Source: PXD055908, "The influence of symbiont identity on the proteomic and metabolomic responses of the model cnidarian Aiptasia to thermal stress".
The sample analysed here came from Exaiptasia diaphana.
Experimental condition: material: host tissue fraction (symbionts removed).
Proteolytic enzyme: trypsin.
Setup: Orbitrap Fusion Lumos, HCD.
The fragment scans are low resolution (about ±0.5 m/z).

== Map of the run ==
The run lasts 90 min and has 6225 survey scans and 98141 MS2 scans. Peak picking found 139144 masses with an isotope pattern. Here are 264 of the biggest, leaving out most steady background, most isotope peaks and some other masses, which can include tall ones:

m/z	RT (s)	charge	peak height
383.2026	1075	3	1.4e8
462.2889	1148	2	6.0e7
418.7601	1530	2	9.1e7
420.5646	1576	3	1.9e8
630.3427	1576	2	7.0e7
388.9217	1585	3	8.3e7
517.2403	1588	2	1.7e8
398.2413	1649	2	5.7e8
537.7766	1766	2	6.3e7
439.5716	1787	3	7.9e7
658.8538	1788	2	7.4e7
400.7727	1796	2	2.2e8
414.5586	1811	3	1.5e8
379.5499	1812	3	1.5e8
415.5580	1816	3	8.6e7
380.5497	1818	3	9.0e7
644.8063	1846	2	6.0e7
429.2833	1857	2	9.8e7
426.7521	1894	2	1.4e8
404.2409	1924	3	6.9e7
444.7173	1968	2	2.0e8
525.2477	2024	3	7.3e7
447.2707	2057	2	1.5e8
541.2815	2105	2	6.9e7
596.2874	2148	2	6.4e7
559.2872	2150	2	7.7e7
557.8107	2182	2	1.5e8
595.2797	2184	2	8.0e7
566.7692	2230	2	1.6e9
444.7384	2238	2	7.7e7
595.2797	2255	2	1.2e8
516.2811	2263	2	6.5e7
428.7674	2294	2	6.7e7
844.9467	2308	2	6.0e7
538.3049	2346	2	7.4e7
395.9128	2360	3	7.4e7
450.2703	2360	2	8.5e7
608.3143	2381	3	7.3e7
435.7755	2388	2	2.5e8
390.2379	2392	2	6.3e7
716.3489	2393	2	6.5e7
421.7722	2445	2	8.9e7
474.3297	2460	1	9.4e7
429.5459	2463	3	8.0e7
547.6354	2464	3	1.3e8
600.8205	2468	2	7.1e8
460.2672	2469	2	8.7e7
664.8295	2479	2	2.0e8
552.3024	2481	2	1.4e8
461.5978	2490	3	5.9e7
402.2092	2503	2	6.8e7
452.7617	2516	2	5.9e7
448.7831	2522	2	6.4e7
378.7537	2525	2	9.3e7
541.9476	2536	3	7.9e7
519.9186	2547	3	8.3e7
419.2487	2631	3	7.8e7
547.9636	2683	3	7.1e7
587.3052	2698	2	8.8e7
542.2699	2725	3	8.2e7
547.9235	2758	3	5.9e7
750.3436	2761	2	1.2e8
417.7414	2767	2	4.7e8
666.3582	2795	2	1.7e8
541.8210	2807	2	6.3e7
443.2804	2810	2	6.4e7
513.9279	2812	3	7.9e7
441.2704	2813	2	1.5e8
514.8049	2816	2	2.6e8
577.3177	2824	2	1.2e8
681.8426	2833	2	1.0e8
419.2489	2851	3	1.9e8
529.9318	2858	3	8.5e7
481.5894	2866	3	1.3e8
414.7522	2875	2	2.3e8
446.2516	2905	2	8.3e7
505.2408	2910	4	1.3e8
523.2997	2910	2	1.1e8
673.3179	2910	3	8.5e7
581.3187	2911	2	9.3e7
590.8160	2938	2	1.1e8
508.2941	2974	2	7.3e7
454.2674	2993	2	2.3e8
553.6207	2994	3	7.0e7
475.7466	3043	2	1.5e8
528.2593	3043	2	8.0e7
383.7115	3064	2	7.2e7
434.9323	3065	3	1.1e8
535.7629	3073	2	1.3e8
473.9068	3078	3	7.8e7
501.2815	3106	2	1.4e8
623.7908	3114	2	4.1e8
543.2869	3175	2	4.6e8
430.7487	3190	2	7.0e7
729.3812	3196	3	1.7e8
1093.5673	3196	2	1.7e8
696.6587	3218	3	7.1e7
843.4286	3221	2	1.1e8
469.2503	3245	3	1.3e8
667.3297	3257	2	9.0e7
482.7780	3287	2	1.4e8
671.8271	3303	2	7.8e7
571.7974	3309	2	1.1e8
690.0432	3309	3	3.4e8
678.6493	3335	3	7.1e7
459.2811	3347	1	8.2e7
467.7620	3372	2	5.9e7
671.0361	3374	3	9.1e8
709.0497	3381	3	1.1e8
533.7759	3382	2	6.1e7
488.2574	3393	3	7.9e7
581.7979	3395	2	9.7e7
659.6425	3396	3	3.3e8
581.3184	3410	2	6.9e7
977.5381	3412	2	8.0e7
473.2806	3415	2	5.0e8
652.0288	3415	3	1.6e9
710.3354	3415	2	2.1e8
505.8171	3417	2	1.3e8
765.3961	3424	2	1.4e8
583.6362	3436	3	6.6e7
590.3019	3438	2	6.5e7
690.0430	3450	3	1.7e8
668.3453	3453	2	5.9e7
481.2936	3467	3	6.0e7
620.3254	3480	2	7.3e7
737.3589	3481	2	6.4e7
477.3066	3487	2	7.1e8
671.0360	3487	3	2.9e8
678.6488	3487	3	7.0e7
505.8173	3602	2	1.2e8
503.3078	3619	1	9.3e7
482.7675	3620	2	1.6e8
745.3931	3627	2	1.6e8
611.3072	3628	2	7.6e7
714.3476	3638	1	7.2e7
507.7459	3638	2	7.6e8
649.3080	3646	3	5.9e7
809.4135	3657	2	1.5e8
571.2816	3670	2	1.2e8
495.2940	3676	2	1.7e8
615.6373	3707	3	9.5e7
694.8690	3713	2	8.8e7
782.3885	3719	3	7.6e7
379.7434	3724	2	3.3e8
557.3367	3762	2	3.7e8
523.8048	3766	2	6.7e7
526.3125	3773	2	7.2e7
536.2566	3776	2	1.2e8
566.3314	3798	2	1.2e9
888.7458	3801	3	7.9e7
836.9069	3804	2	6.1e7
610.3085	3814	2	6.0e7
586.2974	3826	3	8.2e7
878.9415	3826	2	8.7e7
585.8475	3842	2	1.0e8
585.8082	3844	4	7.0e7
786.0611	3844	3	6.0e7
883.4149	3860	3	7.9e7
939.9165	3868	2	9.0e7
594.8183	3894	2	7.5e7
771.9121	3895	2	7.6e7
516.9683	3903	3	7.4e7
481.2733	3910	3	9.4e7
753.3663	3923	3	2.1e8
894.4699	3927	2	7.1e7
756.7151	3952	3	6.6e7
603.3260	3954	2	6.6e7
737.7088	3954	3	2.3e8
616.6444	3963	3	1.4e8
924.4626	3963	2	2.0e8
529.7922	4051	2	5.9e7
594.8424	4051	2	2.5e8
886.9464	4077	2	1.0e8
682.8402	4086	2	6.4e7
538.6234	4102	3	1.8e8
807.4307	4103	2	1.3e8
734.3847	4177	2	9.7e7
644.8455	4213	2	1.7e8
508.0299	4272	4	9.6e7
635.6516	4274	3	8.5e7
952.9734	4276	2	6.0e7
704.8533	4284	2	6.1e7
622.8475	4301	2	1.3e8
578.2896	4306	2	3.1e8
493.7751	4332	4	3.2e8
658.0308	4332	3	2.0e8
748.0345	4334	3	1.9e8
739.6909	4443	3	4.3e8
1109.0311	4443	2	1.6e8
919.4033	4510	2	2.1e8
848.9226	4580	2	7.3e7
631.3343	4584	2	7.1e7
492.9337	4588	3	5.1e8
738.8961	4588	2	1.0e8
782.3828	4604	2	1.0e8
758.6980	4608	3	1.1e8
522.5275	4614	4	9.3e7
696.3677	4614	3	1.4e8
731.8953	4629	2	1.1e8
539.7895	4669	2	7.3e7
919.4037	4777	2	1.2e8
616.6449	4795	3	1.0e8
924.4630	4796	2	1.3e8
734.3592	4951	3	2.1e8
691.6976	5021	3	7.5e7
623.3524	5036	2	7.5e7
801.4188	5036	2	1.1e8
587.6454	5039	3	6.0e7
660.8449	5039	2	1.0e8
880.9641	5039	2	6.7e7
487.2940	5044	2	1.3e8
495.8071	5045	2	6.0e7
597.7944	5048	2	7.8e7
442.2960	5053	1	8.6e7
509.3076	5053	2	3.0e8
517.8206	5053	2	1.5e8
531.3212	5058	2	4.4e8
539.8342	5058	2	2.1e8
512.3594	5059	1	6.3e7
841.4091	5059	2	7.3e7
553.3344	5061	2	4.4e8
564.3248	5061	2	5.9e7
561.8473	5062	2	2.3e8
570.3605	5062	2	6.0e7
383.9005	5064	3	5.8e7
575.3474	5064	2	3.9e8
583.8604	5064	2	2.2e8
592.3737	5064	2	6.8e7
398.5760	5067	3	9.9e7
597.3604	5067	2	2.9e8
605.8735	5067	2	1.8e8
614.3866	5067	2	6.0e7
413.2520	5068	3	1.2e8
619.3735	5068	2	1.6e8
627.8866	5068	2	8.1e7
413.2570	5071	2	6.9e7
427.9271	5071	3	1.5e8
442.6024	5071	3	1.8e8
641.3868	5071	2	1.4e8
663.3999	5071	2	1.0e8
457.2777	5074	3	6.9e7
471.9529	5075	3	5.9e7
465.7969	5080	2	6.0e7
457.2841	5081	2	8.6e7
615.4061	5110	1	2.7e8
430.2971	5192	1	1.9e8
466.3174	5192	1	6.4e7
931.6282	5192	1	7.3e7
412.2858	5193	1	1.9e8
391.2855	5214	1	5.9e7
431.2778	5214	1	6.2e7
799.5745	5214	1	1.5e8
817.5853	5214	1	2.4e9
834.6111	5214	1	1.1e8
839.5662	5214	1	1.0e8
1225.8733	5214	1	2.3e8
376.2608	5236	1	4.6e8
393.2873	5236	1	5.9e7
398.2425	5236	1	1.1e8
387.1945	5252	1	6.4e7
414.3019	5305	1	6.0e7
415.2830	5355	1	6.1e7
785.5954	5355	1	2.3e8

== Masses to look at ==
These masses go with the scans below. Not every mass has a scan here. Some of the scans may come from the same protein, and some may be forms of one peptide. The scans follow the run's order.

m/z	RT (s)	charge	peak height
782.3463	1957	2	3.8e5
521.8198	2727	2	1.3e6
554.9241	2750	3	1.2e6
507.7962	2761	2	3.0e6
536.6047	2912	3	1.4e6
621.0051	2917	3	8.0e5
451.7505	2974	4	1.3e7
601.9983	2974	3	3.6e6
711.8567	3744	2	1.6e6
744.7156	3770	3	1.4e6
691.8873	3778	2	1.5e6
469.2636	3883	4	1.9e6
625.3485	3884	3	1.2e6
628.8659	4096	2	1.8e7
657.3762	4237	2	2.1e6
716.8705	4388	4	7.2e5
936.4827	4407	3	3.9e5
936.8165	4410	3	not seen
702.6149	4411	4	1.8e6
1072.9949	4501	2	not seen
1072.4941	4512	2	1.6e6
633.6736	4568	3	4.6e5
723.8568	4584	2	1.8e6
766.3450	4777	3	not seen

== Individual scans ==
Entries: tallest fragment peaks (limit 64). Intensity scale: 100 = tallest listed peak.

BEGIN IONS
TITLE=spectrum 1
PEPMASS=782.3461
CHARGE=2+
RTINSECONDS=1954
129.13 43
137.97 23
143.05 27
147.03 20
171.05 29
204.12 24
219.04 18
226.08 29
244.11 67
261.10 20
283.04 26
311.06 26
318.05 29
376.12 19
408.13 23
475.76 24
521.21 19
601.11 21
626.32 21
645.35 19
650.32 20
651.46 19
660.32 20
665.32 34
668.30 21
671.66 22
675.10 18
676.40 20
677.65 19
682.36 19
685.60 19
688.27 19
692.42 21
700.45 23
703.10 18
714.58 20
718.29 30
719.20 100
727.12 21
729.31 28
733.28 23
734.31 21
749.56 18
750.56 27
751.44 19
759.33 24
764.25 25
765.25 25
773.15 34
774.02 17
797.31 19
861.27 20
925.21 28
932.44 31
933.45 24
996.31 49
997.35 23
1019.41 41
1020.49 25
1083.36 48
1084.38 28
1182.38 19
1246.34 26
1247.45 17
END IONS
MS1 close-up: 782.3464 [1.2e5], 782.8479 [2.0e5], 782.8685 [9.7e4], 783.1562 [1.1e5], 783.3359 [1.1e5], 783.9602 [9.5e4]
First choice: VAM[+15.9949]YSAQM[+15.9949]ENYPK (prob. 0.99)
Peak labels:
129.13	y1-H2O
143.05	a2
147.03	y1
171.05	b2
226.08	y2-H2O
244.11	y2
318.05	b3
521.21	y4
650.32	y5
773.15	precursor-H2O++
797.31	y6
925.21	y7
996.31	y8
997.35	y8 13C
1083.36	y9
1084.38	y9 13C
1246.34	y10
1247.45	y10 13C

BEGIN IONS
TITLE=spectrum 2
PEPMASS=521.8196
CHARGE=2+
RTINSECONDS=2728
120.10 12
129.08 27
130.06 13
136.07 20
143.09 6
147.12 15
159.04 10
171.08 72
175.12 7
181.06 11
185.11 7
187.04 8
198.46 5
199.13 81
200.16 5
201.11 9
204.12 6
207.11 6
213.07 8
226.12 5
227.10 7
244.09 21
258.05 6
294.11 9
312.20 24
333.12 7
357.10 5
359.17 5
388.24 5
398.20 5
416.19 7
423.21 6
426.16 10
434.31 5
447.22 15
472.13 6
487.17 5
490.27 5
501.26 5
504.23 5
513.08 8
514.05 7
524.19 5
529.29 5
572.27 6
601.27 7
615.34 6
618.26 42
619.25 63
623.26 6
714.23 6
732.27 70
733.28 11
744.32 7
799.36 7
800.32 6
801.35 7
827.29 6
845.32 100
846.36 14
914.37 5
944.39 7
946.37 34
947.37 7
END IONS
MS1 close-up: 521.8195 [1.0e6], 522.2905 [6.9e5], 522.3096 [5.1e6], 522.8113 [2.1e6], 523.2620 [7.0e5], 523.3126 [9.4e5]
First choice: KLEAPFIPK (prob. 0.90)
Peak labels:
120.10	immonium F
129.08	y1-H2O
147.12	y1
226.12	y2-H2O
227.10	y2-NH3
244.09	y2
357.10	y3
504.23	y4
601.27	y5
799.36	b7
801.35	y7

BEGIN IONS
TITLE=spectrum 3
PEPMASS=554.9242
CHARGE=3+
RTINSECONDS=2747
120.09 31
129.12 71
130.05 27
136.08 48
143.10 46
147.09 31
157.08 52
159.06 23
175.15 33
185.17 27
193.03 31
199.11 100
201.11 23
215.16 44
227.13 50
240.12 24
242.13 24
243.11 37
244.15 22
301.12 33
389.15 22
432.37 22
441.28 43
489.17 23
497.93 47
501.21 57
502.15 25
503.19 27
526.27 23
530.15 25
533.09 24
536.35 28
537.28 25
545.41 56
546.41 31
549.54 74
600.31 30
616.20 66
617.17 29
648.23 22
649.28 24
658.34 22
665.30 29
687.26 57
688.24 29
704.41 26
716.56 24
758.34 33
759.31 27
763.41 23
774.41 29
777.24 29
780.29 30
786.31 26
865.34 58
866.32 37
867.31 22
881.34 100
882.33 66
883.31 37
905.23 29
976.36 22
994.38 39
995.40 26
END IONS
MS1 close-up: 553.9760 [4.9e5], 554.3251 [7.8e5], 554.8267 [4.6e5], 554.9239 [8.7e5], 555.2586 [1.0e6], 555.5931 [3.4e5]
First choice: AIYHYEQAADYYR (prob. 0.99)
Peak labels:
136.08	immonium Y
157.08	a2 or y1-H2O
175.15	y1
185.17	b2
243.11	b4++
389.15	b6++
489.17	b8++
501.21	y3
502.15	y3 13C
616.20	y4
617.17	y4 13C
648.23	b5
649.28	y10-H2O++
658.34	y10++
687.26	y5
688.24	y5 13C
758.34	y6
777.24	b6
976.36	b8

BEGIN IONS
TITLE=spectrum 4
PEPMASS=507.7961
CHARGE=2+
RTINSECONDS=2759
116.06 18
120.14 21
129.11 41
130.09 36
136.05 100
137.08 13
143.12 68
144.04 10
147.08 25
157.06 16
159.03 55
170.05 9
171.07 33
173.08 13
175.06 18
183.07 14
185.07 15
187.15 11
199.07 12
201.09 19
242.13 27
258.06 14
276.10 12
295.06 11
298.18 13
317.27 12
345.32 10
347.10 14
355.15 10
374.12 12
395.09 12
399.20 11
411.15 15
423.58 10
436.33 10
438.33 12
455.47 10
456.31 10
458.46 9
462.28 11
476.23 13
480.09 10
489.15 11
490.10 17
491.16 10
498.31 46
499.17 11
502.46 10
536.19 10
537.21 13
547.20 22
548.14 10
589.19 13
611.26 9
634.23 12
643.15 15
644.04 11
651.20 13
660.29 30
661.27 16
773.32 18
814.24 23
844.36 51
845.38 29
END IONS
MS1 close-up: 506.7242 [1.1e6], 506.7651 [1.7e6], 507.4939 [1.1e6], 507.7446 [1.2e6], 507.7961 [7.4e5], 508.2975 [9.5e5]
First choice: AVALLAEAEK (prob. 0.99)
Peak labels:
129.11	y1-H2O
143.12	a2
147.08	y1
171.07	b2
242.13	b3
258.06	y2-H2O
276.10	y2
347.10	y3
355.15	b4
476.23	y4
498.31	precursor-H2O++
547.20	y5
548.14	y5 13C
660.29	y6
661.27	y6 13C
773.32	y7
844.36	y8
845.38	y8 13C

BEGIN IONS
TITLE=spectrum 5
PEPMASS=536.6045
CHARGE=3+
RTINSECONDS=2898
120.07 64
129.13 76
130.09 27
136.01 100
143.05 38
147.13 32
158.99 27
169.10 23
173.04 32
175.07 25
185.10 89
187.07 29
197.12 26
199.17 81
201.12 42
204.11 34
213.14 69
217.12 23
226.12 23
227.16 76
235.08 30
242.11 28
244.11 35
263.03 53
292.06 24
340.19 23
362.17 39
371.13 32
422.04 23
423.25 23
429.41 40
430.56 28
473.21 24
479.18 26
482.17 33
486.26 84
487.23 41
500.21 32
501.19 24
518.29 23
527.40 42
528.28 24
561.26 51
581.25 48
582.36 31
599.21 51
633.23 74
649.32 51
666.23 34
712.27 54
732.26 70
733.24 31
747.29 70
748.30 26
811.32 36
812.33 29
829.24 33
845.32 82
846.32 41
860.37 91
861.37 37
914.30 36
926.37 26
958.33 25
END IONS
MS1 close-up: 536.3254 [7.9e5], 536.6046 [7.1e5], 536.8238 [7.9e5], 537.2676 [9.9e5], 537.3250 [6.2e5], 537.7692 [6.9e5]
First choice: KPFPEGEEIVYDGK (prob. 0.99)
Peak labels:
120.07	immonium F
129.13	y1-H2O
136.01	immonium Y
147.13	y1
187.07	b3++ or y2-NH3
204.11	y2
226.12	b2
482.17	y4
581.25	y5
599.21	b5
914.30	b8

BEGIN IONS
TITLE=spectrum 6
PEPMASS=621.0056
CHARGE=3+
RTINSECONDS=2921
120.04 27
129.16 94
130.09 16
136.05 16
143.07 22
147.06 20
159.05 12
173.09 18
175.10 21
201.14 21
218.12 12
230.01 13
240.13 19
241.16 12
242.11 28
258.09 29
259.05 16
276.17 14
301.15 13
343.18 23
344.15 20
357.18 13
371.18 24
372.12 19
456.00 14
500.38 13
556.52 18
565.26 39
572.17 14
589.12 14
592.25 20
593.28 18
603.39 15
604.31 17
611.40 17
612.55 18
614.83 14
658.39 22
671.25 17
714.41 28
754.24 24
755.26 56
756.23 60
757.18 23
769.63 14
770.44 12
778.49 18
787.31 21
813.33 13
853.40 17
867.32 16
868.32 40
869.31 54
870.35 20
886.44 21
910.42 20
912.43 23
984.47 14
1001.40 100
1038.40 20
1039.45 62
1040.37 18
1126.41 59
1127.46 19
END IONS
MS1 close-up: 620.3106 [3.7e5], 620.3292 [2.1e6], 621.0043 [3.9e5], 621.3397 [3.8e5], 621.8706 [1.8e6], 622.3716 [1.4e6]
First choice: TGFQIEFKPQEPVK[+57.0215]R (prob. 0.20); else TGFQIEFKPQE[+57.0215]PVKR (prob. 0.15)
The doubt is over which residue is modified.
Peak labels under the best match:
120.04	immonium F
159.05	b2
175.10	y1
343.18	y2-NH3 or y5++
456.00	y7++
556.52	y4
589.12	b10++
714.41	y11++
778.49	y12++
813.33	y6
910.42	y7

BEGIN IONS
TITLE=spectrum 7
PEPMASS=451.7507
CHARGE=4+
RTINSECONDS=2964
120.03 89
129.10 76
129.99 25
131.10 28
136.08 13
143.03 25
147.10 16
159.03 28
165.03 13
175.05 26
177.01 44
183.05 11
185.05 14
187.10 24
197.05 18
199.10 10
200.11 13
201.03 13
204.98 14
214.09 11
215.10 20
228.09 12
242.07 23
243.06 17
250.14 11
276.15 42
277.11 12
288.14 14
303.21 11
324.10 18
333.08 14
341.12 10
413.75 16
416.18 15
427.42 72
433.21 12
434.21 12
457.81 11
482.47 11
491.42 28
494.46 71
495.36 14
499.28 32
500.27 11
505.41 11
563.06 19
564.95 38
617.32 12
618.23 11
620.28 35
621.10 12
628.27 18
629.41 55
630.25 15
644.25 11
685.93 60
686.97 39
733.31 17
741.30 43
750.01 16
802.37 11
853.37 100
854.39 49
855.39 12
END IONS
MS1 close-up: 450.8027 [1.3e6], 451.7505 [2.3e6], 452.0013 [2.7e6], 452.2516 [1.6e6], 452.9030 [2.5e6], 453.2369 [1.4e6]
First choice: TGFQIEFKPQEPVKR (prob. 0.99)
Peak labels:
120.03	immonium F
131.10	a2
159.03	b2
175.05	y1
288.14	b3-H2O
303.21	y2
416.18	b4-H2O
427.42	y7++
434.21	b4
491.42	y8++
499.28	y4
500.27	y4 13C
564.95	y9++
628.27	y5
629.41	y10++
685.93	y11++
750.01	y12++
853.37	y7
854.39	y7 13C

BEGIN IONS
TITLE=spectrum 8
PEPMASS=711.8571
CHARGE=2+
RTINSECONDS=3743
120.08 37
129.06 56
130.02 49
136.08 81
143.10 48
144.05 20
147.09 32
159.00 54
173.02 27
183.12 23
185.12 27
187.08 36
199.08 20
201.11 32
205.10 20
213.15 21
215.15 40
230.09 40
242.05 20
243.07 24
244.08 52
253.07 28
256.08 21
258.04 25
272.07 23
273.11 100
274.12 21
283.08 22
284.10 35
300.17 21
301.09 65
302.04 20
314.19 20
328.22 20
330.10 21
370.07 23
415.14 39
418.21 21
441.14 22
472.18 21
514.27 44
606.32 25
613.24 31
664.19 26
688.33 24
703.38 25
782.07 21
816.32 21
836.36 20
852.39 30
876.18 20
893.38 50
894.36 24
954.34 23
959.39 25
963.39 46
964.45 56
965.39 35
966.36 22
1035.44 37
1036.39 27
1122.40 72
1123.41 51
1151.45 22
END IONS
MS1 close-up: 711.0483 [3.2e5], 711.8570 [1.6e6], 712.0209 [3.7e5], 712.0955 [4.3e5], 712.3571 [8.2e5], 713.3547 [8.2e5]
First choice: NWSAAGTAFVEAAK (prob. 0.99)
Peak labels:
120.08	immonium F
129.06	y1-H2O
147.09	y1
159.00	immonium W
272.07	y3-NH3
273.11	a2
283.08	b2-H2O
284.10	b2-NH3
301.09	b2
370.07	b3-H2O
418.21	y4
441.14	b4-H2O
664.19	y6
688.33	b7
836.36	y8
893.38	y9
894.36	y9 13C
964.45	y10
965.39	y10 13C
1035.44	y11
1036.39	y11 13C
1122.40	y12
1123.41	y12 13C

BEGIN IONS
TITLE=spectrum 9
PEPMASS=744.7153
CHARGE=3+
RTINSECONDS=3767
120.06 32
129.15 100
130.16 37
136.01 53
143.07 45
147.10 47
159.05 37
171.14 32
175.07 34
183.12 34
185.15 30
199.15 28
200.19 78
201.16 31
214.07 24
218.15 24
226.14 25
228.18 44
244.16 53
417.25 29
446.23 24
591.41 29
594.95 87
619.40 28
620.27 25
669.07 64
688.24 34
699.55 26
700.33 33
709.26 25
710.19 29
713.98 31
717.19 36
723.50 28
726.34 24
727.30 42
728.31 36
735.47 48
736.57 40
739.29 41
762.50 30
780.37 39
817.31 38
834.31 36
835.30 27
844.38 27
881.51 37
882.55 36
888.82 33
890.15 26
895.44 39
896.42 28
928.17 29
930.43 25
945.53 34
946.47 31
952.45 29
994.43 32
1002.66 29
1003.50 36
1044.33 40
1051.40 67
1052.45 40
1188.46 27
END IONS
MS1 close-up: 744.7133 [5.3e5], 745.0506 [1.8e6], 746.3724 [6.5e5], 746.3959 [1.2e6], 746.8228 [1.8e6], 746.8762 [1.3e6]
First choice: NLDKEYAPIHGVADYVSAAAK (prob. 0.99)
Peak labels:
129.15	y1-H2O
136.01	immonium Y
147.10	y1
200.19	a2 or y2-H2O
218.15	y2
228.18	b2
591.41	b10++
594.95	y12++
669.07	y19+++ or b12++
700.33	y14++
709.26	y7
726.34	y15-H2O++
735.47	y15++
762.50	b14++
817.31	y16++ or b7-NH3
834.31	b7
844.38	b15++
881.51	y17++
895.44	y9
896.42	y9 13C
928.17	b17-H2O++
945.53	y18++
994.43	y10
1003.50	y19++
1044.33	b9
1051.40	y11
1052.45	y11 13C
1188.46	y12

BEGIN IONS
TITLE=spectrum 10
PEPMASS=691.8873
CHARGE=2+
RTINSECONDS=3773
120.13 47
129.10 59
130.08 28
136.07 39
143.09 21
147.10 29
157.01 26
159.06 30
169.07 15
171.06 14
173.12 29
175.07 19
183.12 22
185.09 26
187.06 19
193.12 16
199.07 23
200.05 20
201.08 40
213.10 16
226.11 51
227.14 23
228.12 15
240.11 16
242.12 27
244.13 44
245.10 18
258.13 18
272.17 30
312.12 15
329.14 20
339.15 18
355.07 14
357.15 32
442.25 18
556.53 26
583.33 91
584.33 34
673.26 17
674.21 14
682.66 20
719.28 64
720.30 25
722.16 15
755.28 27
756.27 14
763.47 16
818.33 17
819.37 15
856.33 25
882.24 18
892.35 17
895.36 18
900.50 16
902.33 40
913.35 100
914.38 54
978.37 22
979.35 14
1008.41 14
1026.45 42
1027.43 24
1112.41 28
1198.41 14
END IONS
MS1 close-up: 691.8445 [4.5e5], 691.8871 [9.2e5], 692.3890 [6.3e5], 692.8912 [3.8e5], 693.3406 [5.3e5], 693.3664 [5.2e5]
First choice: GSVLLGTGDPLTPR (prob. 0.99)
Peak labels:
157.01	y1-H2O
175.07	y1
226.11	b3-H2O
244.13	b3
272.17	y2
329.14	a4
339.15	b4-H2O
355.07	y3-H2O
357.15	b4
442.25	a5
583.33	y5
584.33	y5 13C
682.66	precursor-H2O++
755.28	y7
756.27	y7 13C
856.33	y8
895.36	y9-H2O
913.35	y9
914.38	y9 13C
1008.41	y10-H2O
1026.45	y10
1027.43	y10 13C

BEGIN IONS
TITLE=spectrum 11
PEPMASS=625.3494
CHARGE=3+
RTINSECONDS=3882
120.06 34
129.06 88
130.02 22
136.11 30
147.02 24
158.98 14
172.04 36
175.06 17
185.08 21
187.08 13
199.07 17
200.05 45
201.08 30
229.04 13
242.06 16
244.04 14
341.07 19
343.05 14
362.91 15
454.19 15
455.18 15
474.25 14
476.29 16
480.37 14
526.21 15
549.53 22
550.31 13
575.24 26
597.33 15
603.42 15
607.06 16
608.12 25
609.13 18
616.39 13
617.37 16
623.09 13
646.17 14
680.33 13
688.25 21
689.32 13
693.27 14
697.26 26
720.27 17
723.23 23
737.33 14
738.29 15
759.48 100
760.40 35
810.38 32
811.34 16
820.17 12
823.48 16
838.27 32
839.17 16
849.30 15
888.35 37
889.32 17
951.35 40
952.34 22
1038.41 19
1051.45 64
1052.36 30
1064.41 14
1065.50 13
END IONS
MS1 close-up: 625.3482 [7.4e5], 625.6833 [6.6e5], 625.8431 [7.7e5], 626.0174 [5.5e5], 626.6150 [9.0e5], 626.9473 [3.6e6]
First choice: DLKPENLLIDDKGYLK (prob. 0.99)
Peak labels:
129.06	y1-H2O
147.02	y1
229.04	b2
242.06	y2-H2O
454.19	b4
476.29	y8++
608.12	y5
646.17	y11++
697.26	b6
723.23	y6
759.48	y13++
810.38	b7
811.34	b7 13C
823.48	y14++
838.27	y7
839.17	y7 13C
951.35	y8
952.34	y8 13C
1064.41	y9

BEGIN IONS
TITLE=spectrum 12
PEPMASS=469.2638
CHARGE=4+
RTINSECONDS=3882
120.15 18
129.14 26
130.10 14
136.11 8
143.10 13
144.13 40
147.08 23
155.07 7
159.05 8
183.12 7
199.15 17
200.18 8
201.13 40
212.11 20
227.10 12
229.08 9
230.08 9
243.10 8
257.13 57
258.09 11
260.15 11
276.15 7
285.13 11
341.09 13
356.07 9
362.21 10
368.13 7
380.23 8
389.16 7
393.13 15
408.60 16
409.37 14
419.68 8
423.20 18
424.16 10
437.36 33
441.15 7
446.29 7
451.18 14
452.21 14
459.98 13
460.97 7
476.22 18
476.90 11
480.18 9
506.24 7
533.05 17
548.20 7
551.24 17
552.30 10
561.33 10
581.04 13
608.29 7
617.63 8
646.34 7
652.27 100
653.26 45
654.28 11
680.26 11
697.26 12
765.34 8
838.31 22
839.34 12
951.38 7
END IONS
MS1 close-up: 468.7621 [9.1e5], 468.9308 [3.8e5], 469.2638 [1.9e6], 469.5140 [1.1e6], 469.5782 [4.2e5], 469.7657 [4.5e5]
The same neutral mass as scan 11, in a different charge state and at about the same time. The peaks in common include that scan's b2, b6, y1, y5, y7, y8, y8++ and y11++.
First choice: DLKPENLLIDDKGYLK (prob. 0.99)
Peak labels:
129.14	y1-H2O
136.11	immonium Y
147.08	y1
201.13	a2
229.08	b2
243.10	y2-NH3
260.15	y2
362.21	y6++
419.68	y7++
423.20	y3
476.22	y8++
480.18	y4
533.05	y9++
608.29	y5
646.34	y11++
680.26	b6-NH3
697.26	b6
838.31	y7
839.34	y7 13C
951.38	y8

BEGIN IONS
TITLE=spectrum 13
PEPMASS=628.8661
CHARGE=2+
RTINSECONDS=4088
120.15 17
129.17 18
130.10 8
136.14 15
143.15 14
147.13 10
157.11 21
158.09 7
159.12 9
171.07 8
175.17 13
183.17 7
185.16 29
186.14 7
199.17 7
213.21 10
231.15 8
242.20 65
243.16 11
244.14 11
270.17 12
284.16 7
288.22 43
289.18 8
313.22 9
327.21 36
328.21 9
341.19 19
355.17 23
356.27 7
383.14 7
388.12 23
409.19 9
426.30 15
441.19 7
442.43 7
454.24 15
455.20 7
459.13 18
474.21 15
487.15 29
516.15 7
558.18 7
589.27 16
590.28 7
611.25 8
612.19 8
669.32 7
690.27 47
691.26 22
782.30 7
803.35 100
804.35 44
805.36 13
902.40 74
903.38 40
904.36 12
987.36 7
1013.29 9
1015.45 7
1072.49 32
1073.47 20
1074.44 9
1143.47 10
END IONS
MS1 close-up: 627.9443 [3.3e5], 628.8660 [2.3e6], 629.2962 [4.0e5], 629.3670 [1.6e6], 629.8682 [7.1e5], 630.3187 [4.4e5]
First choice: LAGLVLTDADLR (prob. 0.99)
Peak labels:
157.11	a2
175.17	y1
185.16	b2
242.20	b3
270.17	y2-H2O
288.22	y2
327.21	a4
355.17	b4
356.27	b4 13C
426.30	a5
454.24	b5
474.21	y4
589.27	y5
590.28	y5 13C
690.27	y6
691.26	y6 13C
803.35	y7
804.35	y7 13C
902.40	y8
903.38	y8 13C
1015.45	y9
1072.49	y10
1073.47	y10 13C
1143.47	y11

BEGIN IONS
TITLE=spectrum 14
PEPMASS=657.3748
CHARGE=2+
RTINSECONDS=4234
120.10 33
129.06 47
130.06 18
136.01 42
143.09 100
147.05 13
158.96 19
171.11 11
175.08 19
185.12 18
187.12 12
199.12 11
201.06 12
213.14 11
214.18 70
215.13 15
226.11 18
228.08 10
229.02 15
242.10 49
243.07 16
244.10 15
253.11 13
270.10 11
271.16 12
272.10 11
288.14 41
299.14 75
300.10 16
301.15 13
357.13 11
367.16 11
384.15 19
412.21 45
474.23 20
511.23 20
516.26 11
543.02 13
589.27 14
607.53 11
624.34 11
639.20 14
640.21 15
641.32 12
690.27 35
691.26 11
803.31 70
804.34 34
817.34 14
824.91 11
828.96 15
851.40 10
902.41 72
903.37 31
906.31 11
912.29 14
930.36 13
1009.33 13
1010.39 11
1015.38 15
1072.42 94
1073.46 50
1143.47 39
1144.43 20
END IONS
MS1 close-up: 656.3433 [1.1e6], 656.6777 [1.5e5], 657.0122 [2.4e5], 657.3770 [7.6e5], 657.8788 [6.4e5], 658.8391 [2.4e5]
Relative to scan 13, the neutral mass is about 57.02 Da heavier. Recurring here: scan 13's y4, y5, y6, y7, y8, y9, y10 and y11. Moved by the same mass: that scan's b2 to 242.10, b3 to 299.14, b4 to 412.21, b5 to 511.23.
First choice: [+57.0215]-LAGLVLTDADLR (prob. 0.90)
Peak labels:
143.09	a1
171.11	b1
175.08	y1
214.18	a2
242.10	b2
270.10	y2-H2O
271.16	a3 or y2-NH3
288.14	y2
299.14	b3
384.15	a4
412.21	b4
474.23	y4
511.23	b5
589.27	y5
624.34	b6
690.27	y6
691.26	y6 13C
803.31	y7
804.34	y7 13C
902.41	y8
903.37	y8 13C
1015.38	y9
1072.42	y10
1073.46	y10 13C
1143.47	y11
1144.43	y11 13C

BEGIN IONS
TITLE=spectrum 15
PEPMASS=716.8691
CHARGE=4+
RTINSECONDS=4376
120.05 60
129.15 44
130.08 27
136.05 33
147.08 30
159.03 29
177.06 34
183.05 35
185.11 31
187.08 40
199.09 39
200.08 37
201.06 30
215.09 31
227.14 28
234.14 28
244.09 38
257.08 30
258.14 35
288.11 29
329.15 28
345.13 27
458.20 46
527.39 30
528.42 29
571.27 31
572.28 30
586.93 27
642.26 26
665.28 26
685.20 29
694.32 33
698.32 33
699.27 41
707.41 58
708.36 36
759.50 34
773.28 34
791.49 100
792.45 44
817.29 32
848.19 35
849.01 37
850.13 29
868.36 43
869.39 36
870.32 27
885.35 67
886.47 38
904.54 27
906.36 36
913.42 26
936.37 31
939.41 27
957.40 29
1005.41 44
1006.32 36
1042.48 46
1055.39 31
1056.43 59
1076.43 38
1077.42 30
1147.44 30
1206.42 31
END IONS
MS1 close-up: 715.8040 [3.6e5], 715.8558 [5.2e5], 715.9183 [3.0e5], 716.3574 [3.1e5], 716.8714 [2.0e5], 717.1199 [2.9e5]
First choice: LTSPDKDVTVINPDSSVVEILDH[+57.0215]DAK (prob. 0.50); else LTSPDKDVTVINPDSSVVEILDHD[+57.0215]AK (prob. 0.20)
The doubt is over which residue is modified.
Peak labels under the best match:
129.15	y1-H2O
147.08	y1
187.08	a2
215.09	b2
527.39	y4
642.26	y5 or b6
791.49	y14++
868.36	y7
885.35	b17++
939.41	b9-H2O
957.40	b9
1005.41	y18++
1055.39	b20++
1056.43	b10

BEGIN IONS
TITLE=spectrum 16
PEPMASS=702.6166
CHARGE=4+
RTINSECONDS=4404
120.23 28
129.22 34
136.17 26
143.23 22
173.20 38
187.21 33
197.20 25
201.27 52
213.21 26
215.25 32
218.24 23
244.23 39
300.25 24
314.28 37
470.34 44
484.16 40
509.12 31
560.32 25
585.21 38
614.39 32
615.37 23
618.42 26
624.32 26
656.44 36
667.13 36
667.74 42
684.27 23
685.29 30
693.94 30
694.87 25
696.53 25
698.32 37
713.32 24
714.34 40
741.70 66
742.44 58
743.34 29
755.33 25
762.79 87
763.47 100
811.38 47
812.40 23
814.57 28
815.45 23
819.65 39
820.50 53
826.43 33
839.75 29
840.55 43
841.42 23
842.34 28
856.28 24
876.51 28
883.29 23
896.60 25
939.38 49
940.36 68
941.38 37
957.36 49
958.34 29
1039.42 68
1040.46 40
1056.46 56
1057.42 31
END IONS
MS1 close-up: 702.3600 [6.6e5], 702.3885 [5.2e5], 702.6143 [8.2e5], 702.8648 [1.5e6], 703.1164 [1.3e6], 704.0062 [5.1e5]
First choice: LTSPDKDVTVINPDSSVVEILDHDAK (prob. 0.99)
Peak labels:
509.12	y14+++
585.21	y5
624.32	b6-H2O
684.27	y19+++
698.32	y6
714.34	y13++
762.79	y14++
811.38	y7
812.40	y7 13C
856.28	b8
876.51	y16++
939.38	b9-H2O
940.36	y8
941.38	y8 13C
957.36	b9
958.34	b9 13C
1039.42	y9
1040.46	y9 13C
1056.46	b10
1057.42	b10 13C

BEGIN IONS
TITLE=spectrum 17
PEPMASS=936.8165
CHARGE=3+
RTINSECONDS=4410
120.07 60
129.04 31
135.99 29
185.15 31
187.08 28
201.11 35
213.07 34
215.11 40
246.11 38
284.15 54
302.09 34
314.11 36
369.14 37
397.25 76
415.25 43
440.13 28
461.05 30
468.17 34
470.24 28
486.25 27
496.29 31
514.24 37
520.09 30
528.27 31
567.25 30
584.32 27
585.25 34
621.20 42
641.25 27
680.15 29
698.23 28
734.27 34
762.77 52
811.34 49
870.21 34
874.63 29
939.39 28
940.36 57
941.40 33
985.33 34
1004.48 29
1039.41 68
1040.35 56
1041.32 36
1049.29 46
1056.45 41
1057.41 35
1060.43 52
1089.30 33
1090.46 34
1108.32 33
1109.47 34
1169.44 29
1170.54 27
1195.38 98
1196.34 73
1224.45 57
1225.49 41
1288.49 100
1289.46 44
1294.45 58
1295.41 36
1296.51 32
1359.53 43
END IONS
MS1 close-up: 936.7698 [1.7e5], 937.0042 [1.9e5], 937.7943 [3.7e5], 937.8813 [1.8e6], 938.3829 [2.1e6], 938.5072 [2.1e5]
First choice: LTSPDKDVTVINPDSSVVEILDHDAK with an M+1 precursor (prob. 0.85)
Peak labels:
129.04	y1-H2O
187.08	a2
215.11	b2
302.09	b3
470.24	y4 or b9-H2O++
486.25	a5
514.24	b5
585.25	y5
680.15	y6-H2O
698.23	y6
762.77	y14++
811.34	y7
939.39	b9-H2O
940.36	y8
941.40	y8 13C
1039.41	y9
1040.35	y9 13C
1056.45	b10
1057.41	b10 13C
1169.44	b22++ or b11

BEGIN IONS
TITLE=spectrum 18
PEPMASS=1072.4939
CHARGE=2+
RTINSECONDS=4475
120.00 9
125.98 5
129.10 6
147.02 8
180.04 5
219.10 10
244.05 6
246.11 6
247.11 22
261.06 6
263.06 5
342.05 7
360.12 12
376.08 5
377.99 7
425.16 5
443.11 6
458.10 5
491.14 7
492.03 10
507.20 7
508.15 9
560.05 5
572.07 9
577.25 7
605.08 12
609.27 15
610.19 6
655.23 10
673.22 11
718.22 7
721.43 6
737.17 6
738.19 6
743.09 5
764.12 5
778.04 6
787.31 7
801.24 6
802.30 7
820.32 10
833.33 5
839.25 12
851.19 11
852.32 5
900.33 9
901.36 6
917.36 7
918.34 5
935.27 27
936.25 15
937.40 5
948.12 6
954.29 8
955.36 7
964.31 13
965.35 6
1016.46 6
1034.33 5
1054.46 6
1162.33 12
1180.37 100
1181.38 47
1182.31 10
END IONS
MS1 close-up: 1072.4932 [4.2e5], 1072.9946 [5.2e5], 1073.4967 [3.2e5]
First choice: VFLM[+15.9949]DDNIPEDTETFDVK (prob. 0.99)
Peak labels:
120.00	immonium F
147.02	y1
219.10	a2
246.11	y2
247.11	b2
342.05	b3-H2O
360.12	b3
491.14	y4-NH3
507.20	b4
508.15	y4
609.27	y5
610.19	y5 13C
737.17	b6
738.19	y6
833.33	b7-H2O
839.25	y7
851.19	b7
852.32	b7 13C
954.29	y8
964.31	b8
965.35	b8 13C
1162.33	y10-H2O or a10
1180.37	y10
1181.38	y10 13C

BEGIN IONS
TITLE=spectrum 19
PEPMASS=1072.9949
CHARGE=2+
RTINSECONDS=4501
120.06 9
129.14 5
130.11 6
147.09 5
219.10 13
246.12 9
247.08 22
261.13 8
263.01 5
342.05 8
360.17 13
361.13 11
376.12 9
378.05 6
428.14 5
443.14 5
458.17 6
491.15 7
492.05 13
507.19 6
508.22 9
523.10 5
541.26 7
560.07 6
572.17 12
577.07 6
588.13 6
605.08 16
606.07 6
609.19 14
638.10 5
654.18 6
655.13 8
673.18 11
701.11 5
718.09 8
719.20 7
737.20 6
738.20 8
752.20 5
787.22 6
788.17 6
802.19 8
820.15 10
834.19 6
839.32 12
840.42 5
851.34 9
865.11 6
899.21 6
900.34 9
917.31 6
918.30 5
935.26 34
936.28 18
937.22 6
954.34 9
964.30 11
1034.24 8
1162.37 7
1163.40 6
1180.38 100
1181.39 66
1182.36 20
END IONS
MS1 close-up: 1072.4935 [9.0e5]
First choice: VFLM[+15.9949]DDNIPEDTETFDVK with an M+1 precursor (prob. 0.99)
Peak labels:
120.06	immonium F
130.11	y1-NH3
147.09	y1
219.10	a2
246.12	y2
247.08	b2
342.05	b3-H2O
360.17	b3
361.13	y3
491.15	y4-NH3
507.19	b4
508.22	y4
609.19	y5
737.20	b6
738.20	y6
834.19	b7-NH3
839.32	y7
840.42	y7 13C
851.34	b7
954.34	y8
964.30	b8
1180.38	y10
1181.39	y10 13C

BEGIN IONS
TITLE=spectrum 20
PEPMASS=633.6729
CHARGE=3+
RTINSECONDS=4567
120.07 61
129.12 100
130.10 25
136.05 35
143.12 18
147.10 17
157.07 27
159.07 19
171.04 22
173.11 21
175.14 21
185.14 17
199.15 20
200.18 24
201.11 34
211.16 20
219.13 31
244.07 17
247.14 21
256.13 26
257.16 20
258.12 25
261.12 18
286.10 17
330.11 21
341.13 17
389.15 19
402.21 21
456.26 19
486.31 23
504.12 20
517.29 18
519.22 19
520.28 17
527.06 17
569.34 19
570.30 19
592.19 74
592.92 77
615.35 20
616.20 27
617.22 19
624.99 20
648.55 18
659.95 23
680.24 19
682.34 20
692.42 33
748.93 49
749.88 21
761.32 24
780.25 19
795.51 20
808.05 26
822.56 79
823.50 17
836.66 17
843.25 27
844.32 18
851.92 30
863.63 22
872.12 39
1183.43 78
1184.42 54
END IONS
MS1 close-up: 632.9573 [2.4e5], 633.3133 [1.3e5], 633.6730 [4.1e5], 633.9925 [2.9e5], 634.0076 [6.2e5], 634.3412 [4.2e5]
First choice: GVVFLSIPDKYYDNLR (prob. 0.99)
Peak labels:
120.07	immonium F
129.12	a2
136.05	immonium Y
157.07	b2
175.14	y1
256.13	b3
402.21	y3
486.31	y7++
517.29	y4
592.19	y9++
680.24	y5
692.42	y11++
748.93	y12++
822.56	y13++
843.25	y6
844.32	y6 13C
872.12	y14++
1183.43	y9
1184.42	y9 13C

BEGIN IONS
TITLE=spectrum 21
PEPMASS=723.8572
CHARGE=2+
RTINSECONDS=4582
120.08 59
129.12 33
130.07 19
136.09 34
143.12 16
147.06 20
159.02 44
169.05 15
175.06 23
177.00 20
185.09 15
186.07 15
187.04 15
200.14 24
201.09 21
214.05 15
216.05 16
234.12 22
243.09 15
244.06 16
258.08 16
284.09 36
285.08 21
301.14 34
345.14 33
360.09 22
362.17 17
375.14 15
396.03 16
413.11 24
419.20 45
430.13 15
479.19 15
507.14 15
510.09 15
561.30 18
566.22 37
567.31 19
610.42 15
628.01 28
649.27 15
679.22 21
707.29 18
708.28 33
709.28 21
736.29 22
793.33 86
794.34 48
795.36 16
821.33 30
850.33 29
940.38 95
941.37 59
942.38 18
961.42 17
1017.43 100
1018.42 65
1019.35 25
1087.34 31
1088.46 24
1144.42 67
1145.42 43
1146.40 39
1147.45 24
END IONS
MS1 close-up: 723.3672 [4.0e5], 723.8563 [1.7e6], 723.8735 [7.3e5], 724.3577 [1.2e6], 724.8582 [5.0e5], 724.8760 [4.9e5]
First choice: SSQGFFGGLFGGASK (prob. 0.99)
Peak labels:
120.08	immonium F
129.12	y1-H2O
147.06	y1
175.06	b2
216.05	y2-H2O
234.12	y2
345.14	y4-NH3
360.09	b4
362.17	y4
419.20	y5
479.19	a5
507.14	b5
566.22	y6
679.22	y7
736.29	y8
793.33	y9
794.34	y9 13C
940.38	y10
941.37	y10 13C
1087.34	y11
1088.46	y11 13C
1144.42	y12
1145.42	y12 13C

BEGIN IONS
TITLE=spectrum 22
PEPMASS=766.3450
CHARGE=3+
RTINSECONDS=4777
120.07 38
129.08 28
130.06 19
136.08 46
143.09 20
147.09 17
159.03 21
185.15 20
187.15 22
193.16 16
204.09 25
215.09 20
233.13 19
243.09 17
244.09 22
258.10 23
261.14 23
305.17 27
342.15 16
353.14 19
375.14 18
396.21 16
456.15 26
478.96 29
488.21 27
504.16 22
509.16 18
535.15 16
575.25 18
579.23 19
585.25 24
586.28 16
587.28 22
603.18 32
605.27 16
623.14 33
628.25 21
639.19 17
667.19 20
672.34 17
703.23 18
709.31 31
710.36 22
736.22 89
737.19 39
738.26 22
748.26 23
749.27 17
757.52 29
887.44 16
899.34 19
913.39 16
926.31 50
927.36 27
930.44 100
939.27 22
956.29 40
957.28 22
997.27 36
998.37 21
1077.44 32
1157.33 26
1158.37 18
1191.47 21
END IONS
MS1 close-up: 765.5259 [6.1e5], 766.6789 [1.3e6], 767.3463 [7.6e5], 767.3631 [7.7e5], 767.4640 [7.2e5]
First choice: [+57.0215]-C[+57.0215]YQNLYGIAC[+57.0215]AGC[+57.0215]GSFITGK (prob. 0.60)
Peak labels:
120.07	immonium F
136.08	immonium Y
147.09	y1
204.09	y2
305.17	y3
353.14	a2
509.16	b3
579.23	y11++
623.14	b4
709.31	y7
736.22	b5
737.19	b5 13C
899.34	b6
926.31	y9
927.36	y9 13C
939.27	b7-NH3
956.29	b7
957.28	b7 13C
997.27	y10 or b17++
1157.33	y11
1158.37	y11 13C

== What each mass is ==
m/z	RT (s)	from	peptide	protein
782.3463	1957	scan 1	VAM[+15.9949]YSAQM[+15.9949]ENYPK	Alpha-soluble NSF attachment protein (A0A913Y4U7)
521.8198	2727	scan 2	KLEAPFIPK	cAMP-dependent protein kinase (A0A913X295)
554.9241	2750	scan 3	AIYHYEQAADYYR	Alpha-soluble NSF attachment protein (A0A913Y4U7)
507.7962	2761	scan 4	AVALLAEAEK	Alpha-soluble NSF attachment protein (A0A913Y4U7)
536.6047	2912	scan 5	KPFPEGEEIVYDGK	Actin-binding LIM protein 1 (A0A913Y0P0)
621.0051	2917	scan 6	TGFQIEFKPQEPVK[+57.0215]R (only a guess)	Calx-beta domain-containing protein (A0A913YH66), if the peptide is right
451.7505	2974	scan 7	TGFQIEFKPQEPVKR	Calx-beta domain-containing protein (A0A913YH66)
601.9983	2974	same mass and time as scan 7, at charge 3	TGFQIEFKPQEPVKR	Calx-beta domain-containing protein (A0A913YH66)
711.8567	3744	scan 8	NWSAAGTAFVEAAK	Alpha-soluble NSF attachment protein (A0A913Y4U7)
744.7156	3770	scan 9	NLDKEYAPIHGVADYVSAAAK	Aspartate aminotransferase, mitochondrial (A0A913X1C6)
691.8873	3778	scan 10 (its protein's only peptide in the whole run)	GSVLLGTGDPLTPR	glutamate carboxypeptidase II (A0A913WZS5) (rests on one peptide)
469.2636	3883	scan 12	DLKPENLLIDDKGYLK	cAMP-dependent protein kinase (A0A913X295)
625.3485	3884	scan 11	DLKPENLLIDDKGYLK	cAMP-dependent protein kinase (A0A913X295)
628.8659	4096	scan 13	LAGLVLTDADLR	Aspartate aminotransferase, mitochondrial (A0A913X1C6)
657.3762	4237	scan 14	[+57.0215]-LAGLVLTDADLR	Aspartate aminotransferase, mitochondrial (A0A913X1C6)
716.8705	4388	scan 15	LTSPDKDVTVINPDSSVVEILDH[+57.0215]DAK (uncertain)	Calx-beta domain-containing protein (A0A913YH66), if the peptide is right
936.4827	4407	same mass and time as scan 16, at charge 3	LTSPDKDVTVINPDSSVVEILDHDAK	Calx-beta domain-containing protein (A0A913YH66)
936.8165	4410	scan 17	LTSPDKDVTVINPDSSVVEILDHDAK with an M+1 precursor	Calx-beta domain-containing protein (A0A913YH66)
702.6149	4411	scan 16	LTSPDKDVTVINPDSSVVEILDHDAK	Calx-beta domain-containing protein (A0A913YH66)
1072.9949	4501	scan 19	VFLM[+15.9949]DDNIPEDTETFDVK with an M+1 precursor	Calx-beta domain-containing protein (A0A913YH66)
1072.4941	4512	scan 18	VFLM[+15.9949]DDNIPEDTETFDVK	Calx-beta domain-containing protein (A0A913YH66)
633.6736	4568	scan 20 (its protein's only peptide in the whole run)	GVVFLSIPDKYYDNLR	4-hydroxyphenylpyruvate dioxygenase (A0A913X6N7) (rests on one peptide)
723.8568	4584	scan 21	SSQGFFGGLFGGASK	Alpha-soluble NSF attachment protein (A0A913Y4U7)
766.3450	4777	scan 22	[+57.0215]-C[+57.0215]YQNLYGIAC[+57.0215]AGC[+57.0215]GSFITGK (uncertain)	Actin-binding LIM protein 1 (A0A913Y0P0), if the peptide is right

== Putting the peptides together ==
- Scans 1, 3, 4, 8 and 21: 5 peptides of Alpha-soluble NSF attachment protein (A0A913Y4U7). These scans cover residues 7-16, 20-34, 54-67, 139-151 and 166-178 of its 292 residues.
- Scans 2, 11 and 12: 2 peptides of cAMP-dependent protein kinase (A0A913X295). These scans cover residues 166-181 and 310-318 of its 351 residues.
- Scans 7, 16, 17, 18 and 19: 3 peptides of Calx-beta domain-containing protein (A0A913YH66). These scans cover residues 668-682 and 685-728 of its 1073 residues. Scans 6 and 15 may belong here too.
- Scans 9, 13 and 14: 2 peptides of Aspartate aminotransferase, mitochondrial (A0A913X1C6). These scans cover residues 87-107 and 322-333 of its 426 residues.